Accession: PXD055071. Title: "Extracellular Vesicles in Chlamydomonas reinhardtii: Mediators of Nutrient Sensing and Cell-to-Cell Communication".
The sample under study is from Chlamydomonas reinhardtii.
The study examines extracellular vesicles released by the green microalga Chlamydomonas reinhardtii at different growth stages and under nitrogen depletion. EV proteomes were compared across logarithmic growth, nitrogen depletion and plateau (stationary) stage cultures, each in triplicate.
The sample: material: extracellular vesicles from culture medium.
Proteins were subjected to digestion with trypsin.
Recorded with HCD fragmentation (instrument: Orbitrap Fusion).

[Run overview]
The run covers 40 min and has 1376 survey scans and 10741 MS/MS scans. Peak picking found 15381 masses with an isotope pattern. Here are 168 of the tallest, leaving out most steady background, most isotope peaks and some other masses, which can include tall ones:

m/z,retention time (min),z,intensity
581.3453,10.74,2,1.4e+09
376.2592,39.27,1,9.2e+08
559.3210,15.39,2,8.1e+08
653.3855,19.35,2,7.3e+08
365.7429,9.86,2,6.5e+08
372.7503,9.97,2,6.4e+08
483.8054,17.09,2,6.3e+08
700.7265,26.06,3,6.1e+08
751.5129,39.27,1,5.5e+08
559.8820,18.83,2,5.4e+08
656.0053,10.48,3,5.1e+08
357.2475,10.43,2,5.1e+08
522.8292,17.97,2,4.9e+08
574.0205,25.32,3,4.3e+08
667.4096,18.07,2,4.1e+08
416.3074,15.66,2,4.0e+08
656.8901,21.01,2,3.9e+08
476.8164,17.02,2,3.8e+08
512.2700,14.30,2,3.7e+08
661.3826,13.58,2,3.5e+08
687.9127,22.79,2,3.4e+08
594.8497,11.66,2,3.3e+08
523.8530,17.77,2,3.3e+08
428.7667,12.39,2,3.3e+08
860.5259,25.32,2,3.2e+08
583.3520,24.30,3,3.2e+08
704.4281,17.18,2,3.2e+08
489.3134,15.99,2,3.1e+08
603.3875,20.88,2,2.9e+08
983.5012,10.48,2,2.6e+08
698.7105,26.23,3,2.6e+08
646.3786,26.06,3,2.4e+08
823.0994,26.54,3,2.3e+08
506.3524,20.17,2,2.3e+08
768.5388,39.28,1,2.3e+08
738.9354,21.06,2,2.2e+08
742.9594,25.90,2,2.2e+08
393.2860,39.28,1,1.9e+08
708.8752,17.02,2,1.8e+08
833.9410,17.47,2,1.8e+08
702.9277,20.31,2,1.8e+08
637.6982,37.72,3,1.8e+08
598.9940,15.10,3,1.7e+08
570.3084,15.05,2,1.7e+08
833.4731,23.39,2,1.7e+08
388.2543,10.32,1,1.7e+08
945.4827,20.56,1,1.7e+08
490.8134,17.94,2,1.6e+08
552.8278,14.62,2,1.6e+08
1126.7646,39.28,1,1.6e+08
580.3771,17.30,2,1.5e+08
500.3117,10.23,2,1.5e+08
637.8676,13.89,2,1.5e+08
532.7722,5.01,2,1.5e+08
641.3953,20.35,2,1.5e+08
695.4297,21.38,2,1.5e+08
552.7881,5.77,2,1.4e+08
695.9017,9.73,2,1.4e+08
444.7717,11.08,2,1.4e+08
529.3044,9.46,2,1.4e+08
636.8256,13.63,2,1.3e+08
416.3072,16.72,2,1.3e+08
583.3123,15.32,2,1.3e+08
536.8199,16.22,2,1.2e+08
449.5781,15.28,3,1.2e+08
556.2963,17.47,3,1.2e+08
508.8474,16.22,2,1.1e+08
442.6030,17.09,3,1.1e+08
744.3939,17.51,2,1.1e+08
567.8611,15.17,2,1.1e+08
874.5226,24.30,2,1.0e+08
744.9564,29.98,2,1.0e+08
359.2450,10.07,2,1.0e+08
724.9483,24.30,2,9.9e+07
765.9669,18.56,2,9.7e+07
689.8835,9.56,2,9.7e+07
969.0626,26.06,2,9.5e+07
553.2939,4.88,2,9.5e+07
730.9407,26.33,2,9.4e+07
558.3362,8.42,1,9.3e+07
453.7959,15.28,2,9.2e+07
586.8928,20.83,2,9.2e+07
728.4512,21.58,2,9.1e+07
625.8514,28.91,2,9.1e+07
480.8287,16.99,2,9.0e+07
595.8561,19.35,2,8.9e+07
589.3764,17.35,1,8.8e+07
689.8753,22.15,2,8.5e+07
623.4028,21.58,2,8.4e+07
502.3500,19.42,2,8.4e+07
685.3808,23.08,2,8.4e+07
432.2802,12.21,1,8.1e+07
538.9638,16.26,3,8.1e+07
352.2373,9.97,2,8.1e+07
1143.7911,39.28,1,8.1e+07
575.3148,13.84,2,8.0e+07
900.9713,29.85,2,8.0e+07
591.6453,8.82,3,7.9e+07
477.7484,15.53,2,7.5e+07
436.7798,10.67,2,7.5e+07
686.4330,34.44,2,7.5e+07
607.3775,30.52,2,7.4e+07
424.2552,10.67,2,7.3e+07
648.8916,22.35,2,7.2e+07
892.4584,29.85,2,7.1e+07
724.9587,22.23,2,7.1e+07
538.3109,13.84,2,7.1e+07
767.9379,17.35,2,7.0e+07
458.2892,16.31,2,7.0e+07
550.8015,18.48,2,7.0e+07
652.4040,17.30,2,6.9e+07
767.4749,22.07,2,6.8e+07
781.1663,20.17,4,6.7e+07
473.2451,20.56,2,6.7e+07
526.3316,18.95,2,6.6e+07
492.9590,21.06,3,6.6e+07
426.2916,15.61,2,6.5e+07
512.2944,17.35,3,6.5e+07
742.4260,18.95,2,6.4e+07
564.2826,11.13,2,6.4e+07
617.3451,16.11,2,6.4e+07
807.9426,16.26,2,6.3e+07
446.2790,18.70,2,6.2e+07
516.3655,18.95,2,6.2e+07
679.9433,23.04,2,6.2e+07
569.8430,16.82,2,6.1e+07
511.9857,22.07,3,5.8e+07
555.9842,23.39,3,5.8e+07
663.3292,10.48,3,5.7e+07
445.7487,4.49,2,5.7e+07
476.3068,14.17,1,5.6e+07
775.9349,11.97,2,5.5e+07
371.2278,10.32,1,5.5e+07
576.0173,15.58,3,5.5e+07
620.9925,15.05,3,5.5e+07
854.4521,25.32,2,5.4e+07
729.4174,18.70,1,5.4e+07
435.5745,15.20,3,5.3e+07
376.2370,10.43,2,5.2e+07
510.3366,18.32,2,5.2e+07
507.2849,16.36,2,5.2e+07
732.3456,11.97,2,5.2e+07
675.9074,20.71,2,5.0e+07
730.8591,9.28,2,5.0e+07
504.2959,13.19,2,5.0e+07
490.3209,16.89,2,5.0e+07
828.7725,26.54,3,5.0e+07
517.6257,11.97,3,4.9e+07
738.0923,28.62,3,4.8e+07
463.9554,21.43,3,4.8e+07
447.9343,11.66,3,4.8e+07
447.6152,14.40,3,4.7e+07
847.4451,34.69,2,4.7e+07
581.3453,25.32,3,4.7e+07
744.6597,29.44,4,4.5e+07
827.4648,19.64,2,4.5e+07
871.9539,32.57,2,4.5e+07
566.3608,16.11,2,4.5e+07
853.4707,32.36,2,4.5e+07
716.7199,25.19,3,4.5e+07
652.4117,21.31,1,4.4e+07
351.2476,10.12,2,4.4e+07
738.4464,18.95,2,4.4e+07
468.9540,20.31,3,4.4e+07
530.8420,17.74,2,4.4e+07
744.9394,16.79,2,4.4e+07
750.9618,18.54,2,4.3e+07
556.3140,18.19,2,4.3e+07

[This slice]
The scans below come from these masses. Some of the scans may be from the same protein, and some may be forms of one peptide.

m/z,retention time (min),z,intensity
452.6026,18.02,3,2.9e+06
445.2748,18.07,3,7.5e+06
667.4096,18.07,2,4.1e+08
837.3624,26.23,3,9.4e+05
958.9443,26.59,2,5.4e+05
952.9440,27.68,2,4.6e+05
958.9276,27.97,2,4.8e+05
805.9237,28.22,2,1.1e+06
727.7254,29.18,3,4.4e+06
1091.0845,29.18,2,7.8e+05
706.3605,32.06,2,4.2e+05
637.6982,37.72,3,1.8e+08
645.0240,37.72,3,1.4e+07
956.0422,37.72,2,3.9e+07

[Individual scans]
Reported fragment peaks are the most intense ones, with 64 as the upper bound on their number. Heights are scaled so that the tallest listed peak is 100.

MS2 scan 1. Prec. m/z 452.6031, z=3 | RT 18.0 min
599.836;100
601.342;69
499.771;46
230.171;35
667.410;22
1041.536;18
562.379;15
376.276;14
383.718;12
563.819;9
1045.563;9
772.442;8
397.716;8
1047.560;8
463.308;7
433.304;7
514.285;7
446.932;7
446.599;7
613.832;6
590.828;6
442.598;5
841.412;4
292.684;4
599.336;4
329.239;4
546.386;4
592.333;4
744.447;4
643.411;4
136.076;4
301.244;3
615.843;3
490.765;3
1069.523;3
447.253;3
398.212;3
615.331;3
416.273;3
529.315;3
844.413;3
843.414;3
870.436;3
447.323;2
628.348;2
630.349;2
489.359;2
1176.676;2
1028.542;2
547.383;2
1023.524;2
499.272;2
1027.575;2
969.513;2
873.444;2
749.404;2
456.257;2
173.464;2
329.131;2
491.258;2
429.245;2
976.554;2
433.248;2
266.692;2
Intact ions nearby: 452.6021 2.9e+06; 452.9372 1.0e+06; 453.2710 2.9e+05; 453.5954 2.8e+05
Explained peaks:
whole tag: 230.171
a1: 301.244
b1: 329.239
y1: 376.276
b2: 416.273
precursor-H2O+++: 446.599
precursor-NH3+++: 446.932
y2: 463.308
y7++: 514.285
y3: 562.379
y7: 1027.575
Best candidate: (tmt)-VSINEVSK(tmt) with a sodium ion in place of a proton (+21.982 Da) (unlocalised) [uncertain, 40%]; else none of these [uncertain, 60%]
Source protein: Uncharacterized protein (CHLRE_07g321400v5, A0A2K3DJ22), if the peptide is right

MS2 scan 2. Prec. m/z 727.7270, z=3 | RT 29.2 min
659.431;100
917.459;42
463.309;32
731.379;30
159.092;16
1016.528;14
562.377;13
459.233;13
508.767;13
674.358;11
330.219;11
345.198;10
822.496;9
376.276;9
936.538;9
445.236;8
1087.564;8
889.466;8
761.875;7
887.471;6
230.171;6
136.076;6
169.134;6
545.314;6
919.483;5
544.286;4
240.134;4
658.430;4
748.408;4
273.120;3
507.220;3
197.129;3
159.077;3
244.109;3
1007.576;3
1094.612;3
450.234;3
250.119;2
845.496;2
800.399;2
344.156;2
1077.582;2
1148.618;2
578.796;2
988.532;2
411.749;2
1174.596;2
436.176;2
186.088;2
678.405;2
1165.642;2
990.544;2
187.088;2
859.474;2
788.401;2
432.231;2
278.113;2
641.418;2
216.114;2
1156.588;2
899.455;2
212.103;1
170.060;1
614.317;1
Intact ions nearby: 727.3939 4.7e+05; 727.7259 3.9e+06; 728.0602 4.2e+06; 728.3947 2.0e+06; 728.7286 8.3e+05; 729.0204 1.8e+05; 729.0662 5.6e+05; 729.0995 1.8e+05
Explained peaks:
imm Y: 136.076
internal-AS: 159.077
imm W: 159.092
internal-PV-CO: 169.134
internal-AN: 186.088
internal-PV: 197.129
internal-GW-CO: 216.114
whole tag: 230.171
internal-GW: 244.109
internal-NY-CO: 250.119
internal-SAN: 273.120
internal-NY: 278.113
y4++: 330.219
internal-ASAN: 344.156
b1: 345.198
y1: 376.276
y5++: 411.749
b2: 432.231
y2: 463.309
b3: 545.314
y3: 562.377
y4-H2O: 641.418
y4: 659.431
b4: 674.358
b5: 731.379
y5: 822.496
a6: 889.466
b6-H2O: 899.455
b6: 917.459
y6: 936.538
a7: 988.532
y7-NH3: 990.544
y7: 1007.576
b7: 1016.528
y8-NH3: 1077.582
b8: 1087.564
y8: 1094.612
y9-NH3: 1148.618
b9-H2O: 1156.588
y9: 1165.642
b9: 1174.596
Best candidate: (tmt)-N(deam)SIEGWVASANYPVSK(tmt) [secure, 99%]
Source protein: Uncharacterized protein (CHLRE_07g321400v5, A0A2K3DJ22)

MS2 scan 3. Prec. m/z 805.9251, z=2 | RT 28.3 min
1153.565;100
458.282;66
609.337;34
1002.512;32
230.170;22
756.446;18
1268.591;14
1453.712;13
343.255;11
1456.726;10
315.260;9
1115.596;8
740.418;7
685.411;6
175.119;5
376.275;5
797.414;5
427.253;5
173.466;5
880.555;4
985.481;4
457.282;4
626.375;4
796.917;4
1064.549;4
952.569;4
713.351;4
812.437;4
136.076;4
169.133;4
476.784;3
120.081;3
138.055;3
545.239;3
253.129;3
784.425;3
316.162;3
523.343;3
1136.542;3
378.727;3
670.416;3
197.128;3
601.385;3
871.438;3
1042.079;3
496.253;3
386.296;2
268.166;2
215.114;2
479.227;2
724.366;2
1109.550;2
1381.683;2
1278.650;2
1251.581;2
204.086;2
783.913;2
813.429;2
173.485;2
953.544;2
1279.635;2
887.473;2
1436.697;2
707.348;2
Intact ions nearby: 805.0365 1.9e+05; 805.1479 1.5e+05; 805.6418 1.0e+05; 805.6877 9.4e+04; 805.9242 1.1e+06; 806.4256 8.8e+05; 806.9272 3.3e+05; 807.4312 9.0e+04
Explained peaks:
imm F: 120.081
imm Y: 136.076
y1: 175.119
y2-NH3: 215.114
whole tag: 230.170
a1: 315.260
y3-NH3: 316.162
b1: 343.255
b2: 458.282
y4-NH3: 479.227
y4: 496.253
internal-PANFD: 545.239
y5: 609.337
b4: 626.375
y6: 724.366
b5: 740.418
precursor-H2O++: 796.917
precursor-NH3++: 797.414
y7: 871.438
b6: 887.473
y8: 985.481
b7: 1002.512
b8: 1115.596
y10-NH3: 1136.542
y10: 1153.565
y11-NH3: 1251.581
y11: 1268.591
b9: 1278.650
Best candidate: (tmt)-IDPANFDIYTGR [secure, 99%]
Source protein: Uncharacterized protein (CHLRE_07g321400v5, A0A2K3DJ22)

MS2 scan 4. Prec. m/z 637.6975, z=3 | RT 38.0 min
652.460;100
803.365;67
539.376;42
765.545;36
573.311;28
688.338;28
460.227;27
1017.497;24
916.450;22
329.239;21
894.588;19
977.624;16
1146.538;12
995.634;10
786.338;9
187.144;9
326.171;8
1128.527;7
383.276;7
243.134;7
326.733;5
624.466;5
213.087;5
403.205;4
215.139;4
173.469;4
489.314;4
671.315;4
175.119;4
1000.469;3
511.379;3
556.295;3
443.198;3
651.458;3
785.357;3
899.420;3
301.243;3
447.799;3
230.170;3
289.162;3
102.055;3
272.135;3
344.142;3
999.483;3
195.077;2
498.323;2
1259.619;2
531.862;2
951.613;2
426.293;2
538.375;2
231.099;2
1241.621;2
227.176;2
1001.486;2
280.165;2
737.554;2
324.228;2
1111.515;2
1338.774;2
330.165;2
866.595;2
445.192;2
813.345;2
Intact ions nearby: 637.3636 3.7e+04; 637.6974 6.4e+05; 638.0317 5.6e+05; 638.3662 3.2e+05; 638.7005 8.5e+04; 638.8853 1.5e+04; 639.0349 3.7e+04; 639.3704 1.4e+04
Explained peaks:
imm E: 102.055
y1: 175.119
internal-TI-CO: 187.144
internal-ET-H2O: 213.087
internal-TI: 215.139
internal-IL: 227.176
whole tag: 230.170
internal-ET: 231.099
internal-LE: 243.134
y2-NH3: 272.135
y2: 289.162
a1: 301.243
internal-PIL: 324.228
b1: 329.239
internal-TID: 330.165
y3: 403.205
b2: 426.293
y4-NH3: 443.198
internal-TIDD: 445.192
y4: 460.227
a3: 511.379
b3: 539.376
y5: 573.311
a4: 624.466
b4: 652.460
y6-NH3: 671.315
y6: 688.338
a5: 737.554
b5: 765.545
y7-H2O: 785.357
y7-NH3: 786.338
y7: 803.365
a6: 866.595
b6: 894.588
y8-NH3: 899.420
y8: 916.450
b7-H2O: 977.624
b7: 995.634
y9-H2O: 999.483
y9-NH3: 1000.469
y9: 1017.497
y10-H2O: 1128.527
y10: 1146.538
y11-H2O: 1241.621
y11: 1259.619
b10: 1338.774
Best candidate: (tmt)-VPILLETIDDLGNNR [secure, 99%]
Source protein: Uncharacterized protein (CHLRE_07g321400v5, A0A2K3DJ22)

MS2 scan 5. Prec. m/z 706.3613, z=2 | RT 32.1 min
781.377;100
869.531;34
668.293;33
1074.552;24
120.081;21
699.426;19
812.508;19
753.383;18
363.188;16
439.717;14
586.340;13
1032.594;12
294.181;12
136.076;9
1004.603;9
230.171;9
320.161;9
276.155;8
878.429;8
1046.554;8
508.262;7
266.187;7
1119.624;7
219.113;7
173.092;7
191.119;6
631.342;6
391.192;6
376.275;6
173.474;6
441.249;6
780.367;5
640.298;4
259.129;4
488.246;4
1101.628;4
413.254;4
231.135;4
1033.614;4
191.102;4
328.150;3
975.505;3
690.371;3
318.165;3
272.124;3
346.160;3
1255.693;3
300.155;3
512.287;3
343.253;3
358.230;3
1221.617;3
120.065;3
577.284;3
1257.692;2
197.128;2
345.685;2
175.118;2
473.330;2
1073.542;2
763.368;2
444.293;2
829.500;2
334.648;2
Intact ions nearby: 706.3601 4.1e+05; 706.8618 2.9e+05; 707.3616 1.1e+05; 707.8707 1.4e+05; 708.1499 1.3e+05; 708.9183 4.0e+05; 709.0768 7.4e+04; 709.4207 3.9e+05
Explained peaks:
y1: 120.065
imm F: 120.081
imm Y: 136.076
y2-H2O: 173.092
y2: 191.102
internal-FA-CO: 191.119
internal-PV: 197.128
internal-FA: 219.113
whole tag: 230.171
internal-PPV: 294.181
y3-H2O: 320.161
internal-PPVF: 441.249
b2: 508.262
internal-PPVFA: 512.287
y6: 631.342
a3: 640.298
b3: 668.293
a4: 753.383
b4-H2O: 763.368
b4: 781.377
b5: 878.429
a7: 1046.554
b7: 1074.552
b8: 1221.617
Best candidate: (tmt)-YDC(cam)LPPVFAT [secure, 99%]
Source protein: Uncharacterized protein (CHLRE_07g321400v5, A0A2K3DJ22)

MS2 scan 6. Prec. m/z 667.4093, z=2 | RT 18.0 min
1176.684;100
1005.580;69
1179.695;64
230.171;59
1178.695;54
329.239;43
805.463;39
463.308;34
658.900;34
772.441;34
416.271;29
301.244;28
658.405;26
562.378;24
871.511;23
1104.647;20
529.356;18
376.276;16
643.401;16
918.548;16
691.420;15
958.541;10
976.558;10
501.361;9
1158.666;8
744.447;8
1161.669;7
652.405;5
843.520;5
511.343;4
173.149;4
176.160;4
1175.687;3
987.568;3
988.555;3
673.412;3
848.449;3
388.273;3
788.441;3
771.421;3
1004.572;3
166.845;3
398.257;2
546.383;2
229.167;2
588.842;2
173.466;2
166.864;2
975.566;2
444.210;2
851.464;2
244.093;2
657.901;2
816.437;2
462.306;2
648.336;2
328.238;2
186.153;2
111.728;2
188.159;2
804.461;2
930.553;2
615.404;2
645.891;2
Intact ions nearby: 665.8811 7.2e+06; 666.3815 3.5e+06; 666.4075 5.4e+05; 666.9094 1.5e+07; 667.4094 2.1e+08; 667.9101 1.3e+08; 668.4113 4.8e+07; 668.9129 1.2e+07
Explained peaks:
whole tag: 230.171
internal-NE: 244.093
a1: 301.244
b1: 329.239
y1: 376.276
a2: 388.273
b2-H2O: 398.257
b2: 416.271
internal-SINE: 444.210
y2: 463.308
a3: 501.361
b3-H2O: 511.343
b3: 529.356
y3: 562.378
a4: 615.404
b4: 643.401
precursor-H2O++: 658.405
precursor-NH3++: 658.900
y4-H2O: 673.412
y4: 691.420
a5: 744.447
b5: 772.441
y5-NH3: 788.441
y5: 805.463
a6: 843.520
b6: 871.511
y6: 918.548
a7: 930.553
b7: 958.541
y7-H2O: 987.568
y7-NH3: 988.555
y7: 1005.580
Best candidate: (tmt)-VSINEVSK(tmt) [secure, 99%]
Source protein: Uncharacterized protein (CHLRE_07g321400v5, A0A2K3DJ22)

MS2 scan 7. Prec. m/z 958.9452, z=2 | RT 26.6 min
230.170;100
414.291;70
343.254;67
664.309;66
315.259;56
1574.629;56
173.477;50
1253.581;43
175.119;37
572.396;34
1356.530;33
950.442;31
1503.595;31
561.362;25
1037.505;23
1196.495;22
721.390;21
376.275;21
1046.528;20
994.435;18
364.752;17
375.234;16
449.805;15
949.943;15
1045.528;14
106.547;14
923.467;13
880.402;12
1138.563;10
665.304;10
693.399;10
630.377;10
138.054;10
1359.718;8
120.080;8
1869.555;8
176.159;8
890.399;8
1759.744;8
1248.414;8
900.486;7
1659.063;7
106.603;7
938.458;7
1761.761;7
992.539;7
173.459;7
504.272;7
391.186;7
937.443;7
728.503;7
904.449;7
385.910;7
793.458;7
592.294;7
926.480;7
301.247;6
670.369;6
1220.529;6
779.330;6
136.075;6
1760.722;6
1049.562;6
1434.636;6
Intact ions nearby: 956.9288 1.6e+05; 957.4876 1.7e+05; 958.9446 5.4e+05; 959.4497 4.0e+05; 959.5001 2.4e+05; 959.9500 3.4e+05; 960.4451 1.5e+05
Explained peaks:
imm F: 120.080
y1: 175.119
whole tag: 230.170
a1: 315.259
b1: 343.254
y3: 375.234
b2: 414.291
y4: 504.272
b3: 561.362
y5: 664.309
a4: 693.399
b4: 721.390
y6: 779.330
b5: 923.467
precursor-H2O++: 949.943
precursor-NH3++: 950.442
y8: 994.435
b6: 1037.505
b7: 1138.563
y9: 1196.495
b8: 1253.581
y10: 1356.530
y11: 1503.595
y12: 1574.629
Best candidate: (tmt)-IAFC(cam)W(ox)NTDC(cam)ESLR [probable, 90%]
Source protein: Uncharacterized protein (CHLRE_07g321400v5, A0A2K3DJ22)

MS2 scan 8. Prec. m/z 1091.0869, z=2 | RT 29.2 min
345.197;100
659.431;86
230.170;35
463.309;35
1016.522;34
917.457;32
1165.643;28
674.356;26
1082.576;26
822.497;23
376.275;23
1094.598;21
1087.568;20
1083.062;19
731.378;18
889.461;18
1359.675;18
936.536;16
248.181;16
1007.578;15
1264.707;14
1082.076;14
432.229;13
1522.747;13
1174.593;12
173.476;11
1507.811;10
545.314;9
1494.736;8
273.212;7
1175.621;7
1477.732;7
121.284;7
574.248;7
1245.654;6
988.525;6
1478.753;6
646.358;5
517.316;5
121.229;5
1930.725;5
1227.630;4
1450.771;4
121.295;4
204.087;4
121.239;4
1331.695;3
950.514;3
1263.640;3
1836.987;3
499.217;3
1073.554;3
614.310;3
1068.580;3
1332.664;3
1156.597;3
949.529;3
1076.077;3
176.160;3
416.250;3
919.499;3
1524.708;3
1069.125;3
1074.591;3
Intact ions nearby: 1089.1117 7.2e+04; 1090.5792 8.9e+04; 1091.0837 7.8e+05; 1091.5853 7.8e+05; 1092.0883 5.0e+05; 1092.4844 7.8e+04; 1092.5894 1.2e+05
The same neutral mass as scan 2, at another charge and at about the same time. Recurring here: that scan's y1, y2, y4, y5, y6, y7, y8 and y9.
Explained peaks:
whole tag: 230.170
b1: 345.197
y1: 376.275
b2: 432.229
y2: 463.309
a3: 517.316
b3: 545.314
a4: 646.358
y4: 659.431
b4: 674.356
b5: 731.378
y5: 822.497
a6: 889.461
b6: 917.457
y6-NH3: 919.499
y6: 936.536
a7: 988.525
y7: 1007.578
b7: 1016.522
precursor-H2O++: 1082.076
precursor-NH3++: 1082.576
b8: 1087.568
y8: 1094.598
b9-H2O: 1156.597
y9: 1165.643
b9: 1174.593
b10-H2O: 1227.630
y10: 1264.707
b11: 1359.675
a12: 1494.736
y12: 1507.811
b12: 1522.747
y15: 1836.987
Best candidate: (tmt)-N(deam)SIEGWVASANYPVSK(tmt) [secure, 99%]
Source protein: Uncharacterized protein (CHLRE_07g321400v5, A0A2K3DJ22)

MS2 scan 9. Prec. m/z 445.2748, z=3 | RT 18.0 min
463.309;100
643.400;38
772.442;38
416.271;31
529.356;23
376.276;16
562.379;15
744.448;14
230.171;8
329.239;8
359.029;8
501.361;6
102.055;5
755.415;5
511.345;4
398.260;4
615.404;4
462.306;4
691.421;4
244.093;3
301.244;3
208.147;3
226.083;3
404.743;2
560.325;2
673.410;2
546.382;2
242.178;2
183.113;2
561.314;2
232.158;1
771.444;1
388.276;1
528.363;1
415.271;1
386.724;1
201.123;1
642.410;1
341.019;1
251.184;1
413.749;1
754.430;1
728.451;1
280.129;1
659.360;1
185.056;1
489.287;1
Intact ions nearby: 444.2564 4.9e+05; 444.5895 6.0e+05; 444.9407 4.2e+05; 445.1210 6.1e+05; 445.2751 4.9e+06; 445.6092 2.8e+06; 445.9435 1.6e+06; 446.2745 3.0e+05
The same neutral mass as scan 6, at another charge and at about the same time. Shared peaks include scan 6's b2, b3, b4, b5, y1, y2, y3 and y4.
Explained peaks:
imm E: 102.055
internal-SI-H2O: 183.113
internal-SI: 201.123
internal-NE-H2O: 226.083
whole tag: 230.171
y2++: 232.158
internal-NE: 244.093
a1: 301.244
b1: 329.239
y1: 376.276
a2: 388.276
b2-H2O: 398.260
b2: 416.271
y2: 463.309
a3: 501.361
b3-H2O: 511.345
b3: 529.356
y3: 562.379
a4: 615.404
b4: 643.400
y4-H2O: 673.410
y4: 691.421
a5: 744.448
b5-H2O: 754.430
b5-NH3: 755.415
b5: 772.442
Best candidate: (tmt)-VSINEVSK(tmt) [secure, 99%]
Source protein: Uncharacterized protein (CHLRE_07g321400v5, A0A2K3DJ22)

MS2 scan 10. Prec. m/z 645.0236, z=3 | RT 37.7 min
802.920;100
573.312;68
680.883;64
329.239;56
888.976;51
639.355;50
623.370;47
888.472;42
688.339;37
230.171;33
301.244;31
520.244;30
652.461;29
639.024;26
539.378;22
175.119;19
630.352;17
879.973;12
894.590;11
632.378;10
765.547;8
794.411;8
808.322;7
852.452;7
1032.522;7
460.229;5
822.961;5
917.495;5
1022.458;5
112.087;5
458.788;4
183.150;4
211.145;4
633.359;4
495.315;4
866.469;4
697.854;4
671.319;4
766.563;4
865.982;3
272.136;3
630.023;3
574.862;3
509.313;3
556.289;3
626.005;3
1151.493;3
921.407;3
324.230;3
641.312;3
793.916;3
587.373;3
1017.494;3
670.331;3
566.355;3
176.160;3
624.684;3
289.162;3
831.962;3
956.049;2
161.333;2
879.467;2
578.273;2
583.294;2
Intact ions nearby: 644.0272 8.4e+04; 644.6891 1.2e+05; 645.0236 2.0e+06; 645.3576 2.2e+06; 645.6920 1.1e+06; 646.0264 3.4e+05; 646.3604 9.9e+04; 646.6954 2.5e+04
Against scan 4, the neutral mass is about 21.98 Da heavier. Shared peaks include scan 4's b4, b5, y1, y2, y4, y5, y6 and y9.
Explained peaks:
imm R-NH3: 112.087
y1: 175.119
internal-PI-CO: 183.150
internal-PI: 211.145
whole tag: 230.171
y2-NH3: 272.136
y2: 289.162
a1: 301.244
internal-PIL: 324.230
b1: 329.239
y4: 460.229
b3: 539.378
y5-NH3: 556.289
y5: 573.312
precursor-H2O+++: 639.024
precursor-NH3+++: 639.355
y11++: 641.312
b4: 652.461
y6-H2O: 670.331
y6-NH3: 671.319
y6: 688.339
y12++: 697.854
b5: 765.547
y14-H2O++: 793.916
y14-NH3++: 794.411
y14++: 802.920
y9: 1017.494
y10-NH3: 1151.493
Best candidate: (tmt)-VPILLETIDDLGNNR and a sodium ion in place of a proton (+21.982 Da), position not fixed by the fragments [probable, 90%]
Source protein: Uncharacterized protein (CHLRE_07g321400v5, A0A2K3DJ22)

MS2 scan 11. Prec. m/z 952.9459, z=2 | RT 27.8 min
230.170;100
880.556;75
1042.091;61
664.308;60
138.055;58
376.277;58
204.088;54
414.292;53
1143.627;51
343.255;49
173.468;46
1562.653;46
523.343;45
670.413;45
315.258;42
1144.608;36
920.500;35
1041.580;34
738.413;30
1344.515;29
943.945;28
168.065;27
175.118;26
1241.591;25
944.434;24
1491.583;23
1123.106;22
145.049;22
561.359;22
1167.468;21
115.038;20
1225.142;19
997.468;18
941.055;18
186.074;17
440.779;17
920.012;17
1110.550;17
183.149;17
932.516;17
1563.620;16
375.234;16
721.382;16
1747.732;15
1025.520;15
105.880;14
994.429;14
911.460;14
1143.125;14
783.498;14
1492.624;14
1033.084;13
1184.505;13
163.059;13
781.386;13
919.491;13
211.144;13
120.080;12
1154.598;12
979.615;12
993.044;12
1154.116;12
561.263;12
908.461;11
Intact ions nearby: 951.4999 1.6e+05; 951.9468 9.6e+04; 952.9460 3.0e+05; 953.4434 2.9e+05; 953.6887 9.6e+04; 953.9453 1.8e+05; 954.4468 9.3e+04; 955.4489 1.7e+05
Against scan 7, this peptide measures about 12.00 Da lighter. Shared peaks include that scan's b1, b2, b3, b4, y1, y3, y5 and y8. Shifted by that mass: scan 7's b5 to 911.460, b6 to 1025.520, b8 to 1241.591, y9 to 1184.505, y10 to 1344.515.
Explained peaks:
imm F: 120.080
y1: 175.118
whole tag: 230.170
a1: 315.258
b1: 343.255
y3: 375.234
b2: 414.292
b3: 561.359
y5: 664.308
b4: 721.382
b5: 911.460
precursor-H2O++: 943.945
precursor-NH3++: 944.434
y8: 994.429
b6: 1025.520
y9-NH3: 1167.468
y9: 1184.505
b8: 1241.591
y10: 1344.515
y11: 1491.583
y12: 1562.653
Best candidate: (tmt)-IAFC(cam)W(kyn)NTDC(cam)ESLR [probable, 90%]
Source protein: Uncharacterized protein (CHLRE_07g321400v5, A0A2K3DJ22)

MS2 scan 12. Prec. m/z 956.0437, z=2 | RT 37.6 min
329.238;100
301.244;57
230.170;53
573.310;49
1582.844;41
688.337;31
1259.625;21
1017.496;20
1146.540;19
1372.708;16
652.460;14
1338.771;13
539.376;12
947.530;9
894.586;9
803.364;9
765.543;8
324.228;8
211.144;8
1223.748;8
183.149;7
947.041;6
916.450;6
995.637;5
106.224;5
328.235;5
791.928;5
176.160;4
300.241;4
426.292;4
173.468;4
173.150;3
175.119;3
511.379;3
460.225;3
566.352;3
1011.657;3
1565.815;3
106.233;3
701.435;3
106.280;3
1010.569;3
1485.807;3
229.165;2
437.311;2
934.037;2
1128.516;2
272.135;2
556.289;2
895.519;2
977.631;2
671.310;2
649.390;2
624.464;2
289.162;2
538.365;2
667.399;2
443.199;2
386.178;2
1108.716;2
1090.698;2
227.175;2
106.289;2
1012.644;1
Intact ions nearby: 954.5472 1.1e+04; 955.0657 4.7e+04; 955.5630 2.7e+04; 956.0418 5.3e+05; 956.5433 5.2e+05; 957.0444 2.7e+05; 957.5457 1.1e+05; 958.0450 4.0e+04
The same neutral mass as scan 4, in a different charge state and at about the same time. Shared peaks include that scan's y4, y5, y6, y7, y8, y9, y10 and y11.
Explained peaks:
y1: 175.119
internal-PI-CO: 183.149
internal-PI: 211.144
internal-IL: 227.175
whole tag: 230.170
y2-NH3: 272.135
y2: 289.162
a1: 301.244
internal-PIL: 324.228
b1: 329.238
y3-NH3: 386.178
b2: 426.292
internal-PILL: 437.311
y4-NH3: 443.199
y4: 460.225
a3: 511.379
b3: 539.376
y5-NH3: 556.289
internal-PILLE: 566.352
y5: 573.310
a4: 624.464
b4: 652.460
internal-PILLET: 667.399
y6-NH3: 671.310
y6: 688.337
b5: 765.543
y14++: 791.928
y7: 803.364
b6: 894.586
y8: 916.450
precursor-H2O++: 947.041
precursor-NH3++: 947.530
b7-H2O: 977.631
b7: 995.637
y9: 1017.496
b8: 1108.716
y10: 1146.540
b9: 1223.748
y11: 1259.625
b10: 1338.771
y12: 1372.708
y14-NH3: 1565.815
y14: 1582.844
Best candidate: (tmt)-VPILLETIDDLGNNR [secure, 99%]
Source protein: Uncharacterized protein (CHLRE_07g321400v5, A0A2K3DJ22)

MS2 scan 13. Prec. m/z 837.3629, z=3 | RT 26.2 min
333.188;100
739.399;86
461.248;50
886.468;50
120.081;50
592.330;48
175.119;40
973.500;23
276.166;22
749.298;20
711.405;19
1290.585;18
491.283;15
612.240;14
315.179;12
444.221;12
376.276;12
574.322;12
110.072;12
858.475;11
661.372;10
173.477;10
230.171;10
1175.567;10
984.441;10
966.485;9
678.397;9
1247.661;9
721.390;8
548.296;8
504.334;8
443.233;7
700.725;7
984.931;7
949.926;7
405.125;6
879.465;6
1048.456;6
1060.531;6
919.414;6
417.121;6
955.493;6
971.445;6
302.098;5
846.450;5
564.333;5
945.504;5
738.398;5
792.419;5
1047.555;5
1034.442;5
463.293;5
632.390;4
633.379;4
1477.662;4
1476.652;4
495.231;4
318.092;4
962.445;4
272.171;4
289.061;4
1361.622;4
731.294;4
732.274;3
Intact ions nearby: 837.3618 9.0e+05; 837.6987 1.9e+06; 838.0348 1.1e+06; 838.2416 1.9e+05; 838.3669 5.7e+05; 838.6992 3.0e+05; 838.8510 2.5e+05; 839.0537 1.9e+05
Explained peaks:
imm H: 110.072
imm F: 120.081
y1: 175.119
whole tag: 230.171
y2: 276.166
internal-HC(triox): 289.061
internal-DDA: 302.098
y3-H2O: 315.179
internal-SDD: 318.092
y3: 333.188
internal-SSDD: 405.125
internal-HC(triox)Q: 417.121
y4-H2O: 443.233
y4-NH3: 444.221
y4: 461.248
b3: 491.283
a4: 564.333
b4-H2O: 574.322
b4: 592.330
y5: 612.240
a5: 711.405
b5-H2O: 721.390
y6-H2O: 731.294
y6-NH3: 732.274
b5: 739.399
y6: 749.298
a6: 858.475
b6: 886.468
y8: 919.414
a7: 945.504
b16++: 949.926
b7-H2O: 955.493
b7: 973.500
y9: 1034.442
b8: 1060.531
b9: 1175.567
b10: 1290.585
b11: 1361.622
b12: 1476.652
b12 13C: 1477.662
Best candidate: (tmt)-GGFTFFSSDDADDAVHC(triox)QGTR [probable, 90%]
Source protein: Uncharacterized protein (CHLRE_07g321400v5, A0A2K3DJ22)

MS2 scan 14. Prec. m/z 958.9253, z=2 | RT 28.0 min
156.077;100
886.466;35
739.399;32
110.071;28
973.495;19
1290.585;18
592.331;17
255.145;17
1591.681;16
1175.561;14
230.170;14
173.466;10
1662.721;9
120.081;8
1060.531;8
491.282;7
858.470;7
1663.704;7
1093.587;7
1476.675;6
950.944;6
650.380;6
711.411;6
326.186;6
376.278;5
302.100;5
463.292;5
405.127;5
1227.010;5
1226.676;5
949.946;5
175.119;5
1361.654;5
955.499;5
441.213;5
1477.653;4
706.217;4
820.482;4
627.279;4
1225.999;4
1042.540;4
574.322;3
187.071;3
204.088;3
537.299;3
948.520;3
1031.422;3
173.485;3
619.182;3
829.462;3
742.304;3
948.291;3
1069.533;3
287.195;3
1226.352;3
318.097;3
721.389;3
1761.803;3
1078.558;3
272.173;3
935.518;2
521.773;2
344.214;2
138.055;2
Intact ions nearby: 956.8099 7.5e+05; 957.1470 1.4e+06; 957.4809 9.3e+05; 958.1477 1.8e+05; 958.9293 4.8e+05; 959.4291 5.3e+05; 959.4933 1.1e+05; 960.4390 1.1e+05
Against scan 13, this peptide measures about 593.23 Da lighter. Shared peaks include that scan's b4, b5, b6, b7, b8, b9, b10 and b12. Moved by the same mass: scan 13's y8 to 326.186 (y3 here), y9 to 441.213 (y4 here).
Explained peaks:
imm H: 110.071
imm F: 120.081
y1: 156.077
internal-DA: 187.071
whole tag: 230.170
y2: 255.145
b1: 287.195
internal-DDA: 302.100
internal-SDD: 318.097
y3: 326.186
b2: 344.214
internal-SSDD: 405.127
y4: 441.213
a3: 463.292
b3: 491.282
b4-H2O: 574.322
b4: 592.331
y6: 627.279
b5-H2O: 721.389
b5: 739.399
y7: 742.304
a6: 858.470
b6: 886.466
b7-H2O: 955.499
b7: 973.495
b8-H2O: 1042.540
b8: 1060.531
b9: 1175.561
b10: 1290.585
b12: 1476.675
b13: 1591.681
b14: 1662.721
b15: 1761.803
Best candidate: (tmt)-GGFTFFSSDDADDAVH [secure, 99%]
Source protein: Uncharacterized protein (CHLRE_07g321400v5, A0A2K3DJ22)

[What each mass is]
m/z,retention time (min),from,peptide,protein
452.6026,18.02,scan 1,(tmt)-VSINEVSK(tmt) with a sodium ion in place of a proton (+21.982 Da) (unlocalised) (only a guess),"Uncharacterized protein (A0A2K3DJ22), if the peptide is right"
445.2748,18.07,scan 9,(tmt)-VSINEVSK(tmt),Uncharacterized protein (A0A2K3DJ22)
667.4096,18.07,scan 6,(tmt)-VSINEVSK(tmt),Uncharacterized protein (A0A2K3DJ22)
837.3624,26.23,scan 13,(tmt)-GGFTFFSSDDADDAVHC(triox)QGTR,Uncharacterized protein (A0A2K3DJ22)
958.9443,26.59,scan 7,(tmt)-IAFC(cam)W(ox)NTDC(cam)ESLR,Uncharacterized protein (A0A2K3DJ22)
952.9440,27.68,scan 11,(tmt)-IAFC(cam)W(kyn)NTDC(cam)ESLR,Uncharacterized protein (A0A2K3DJ22)
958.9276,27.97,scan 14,(tmt)-GGFTFFSSDDADDAVH,Uncharacterized protein (A0A2K3DJ22)
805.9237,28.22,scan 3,(tmt)-IDPANFDIYTGR,Uncharacterized protein (A0A2K3DJ22)
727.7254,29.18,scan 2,(tmt)-N(deam)SIEGWVASANYPVSK(tmt),Uncharacterized protein (A0A2K3DJ22)
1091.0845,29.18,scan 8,(tmt)-N(deam)SIEGWVASANYPVSK(tmt),Uncharacterized protein (A0A2K3DJ22)
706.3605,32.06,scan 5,(tmt)-YDC(cam)LPPVFAT,Uncharacterized protein (A0A2K3DJ22)
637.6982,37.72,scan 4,(tmt)-VPILLETIDDLGNNR,Uncharacterized protein (A0A2K3DJ22)
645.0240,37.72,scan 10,"(tmt)-VPILLETIDDLGNNR, carrying a sodium ion in place of a proton (+21.982 Da) at an undetermined site",Uncharacterized protein (A0A2K3DJ22)
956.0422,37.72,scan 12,(tmt)-VPILLETIDDLGNNR,Uncharacterized protein (A0A2K3DJ22)

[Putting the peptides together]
- Scans 2, 3, 4, 5, 6, 7, 8, 9, 10, 11, 12, 13 and 14: 8 peptides of Uncharacterized protein (CHLRE_07g321400v5, A0A2K3DJ22). These scans cover residues 117-137, 174-189, 1086-1098, 1226-1240, 1248-1259, 1268-1277 and 1460-1467 of its 1914 residues. Scan 1 may belong here too.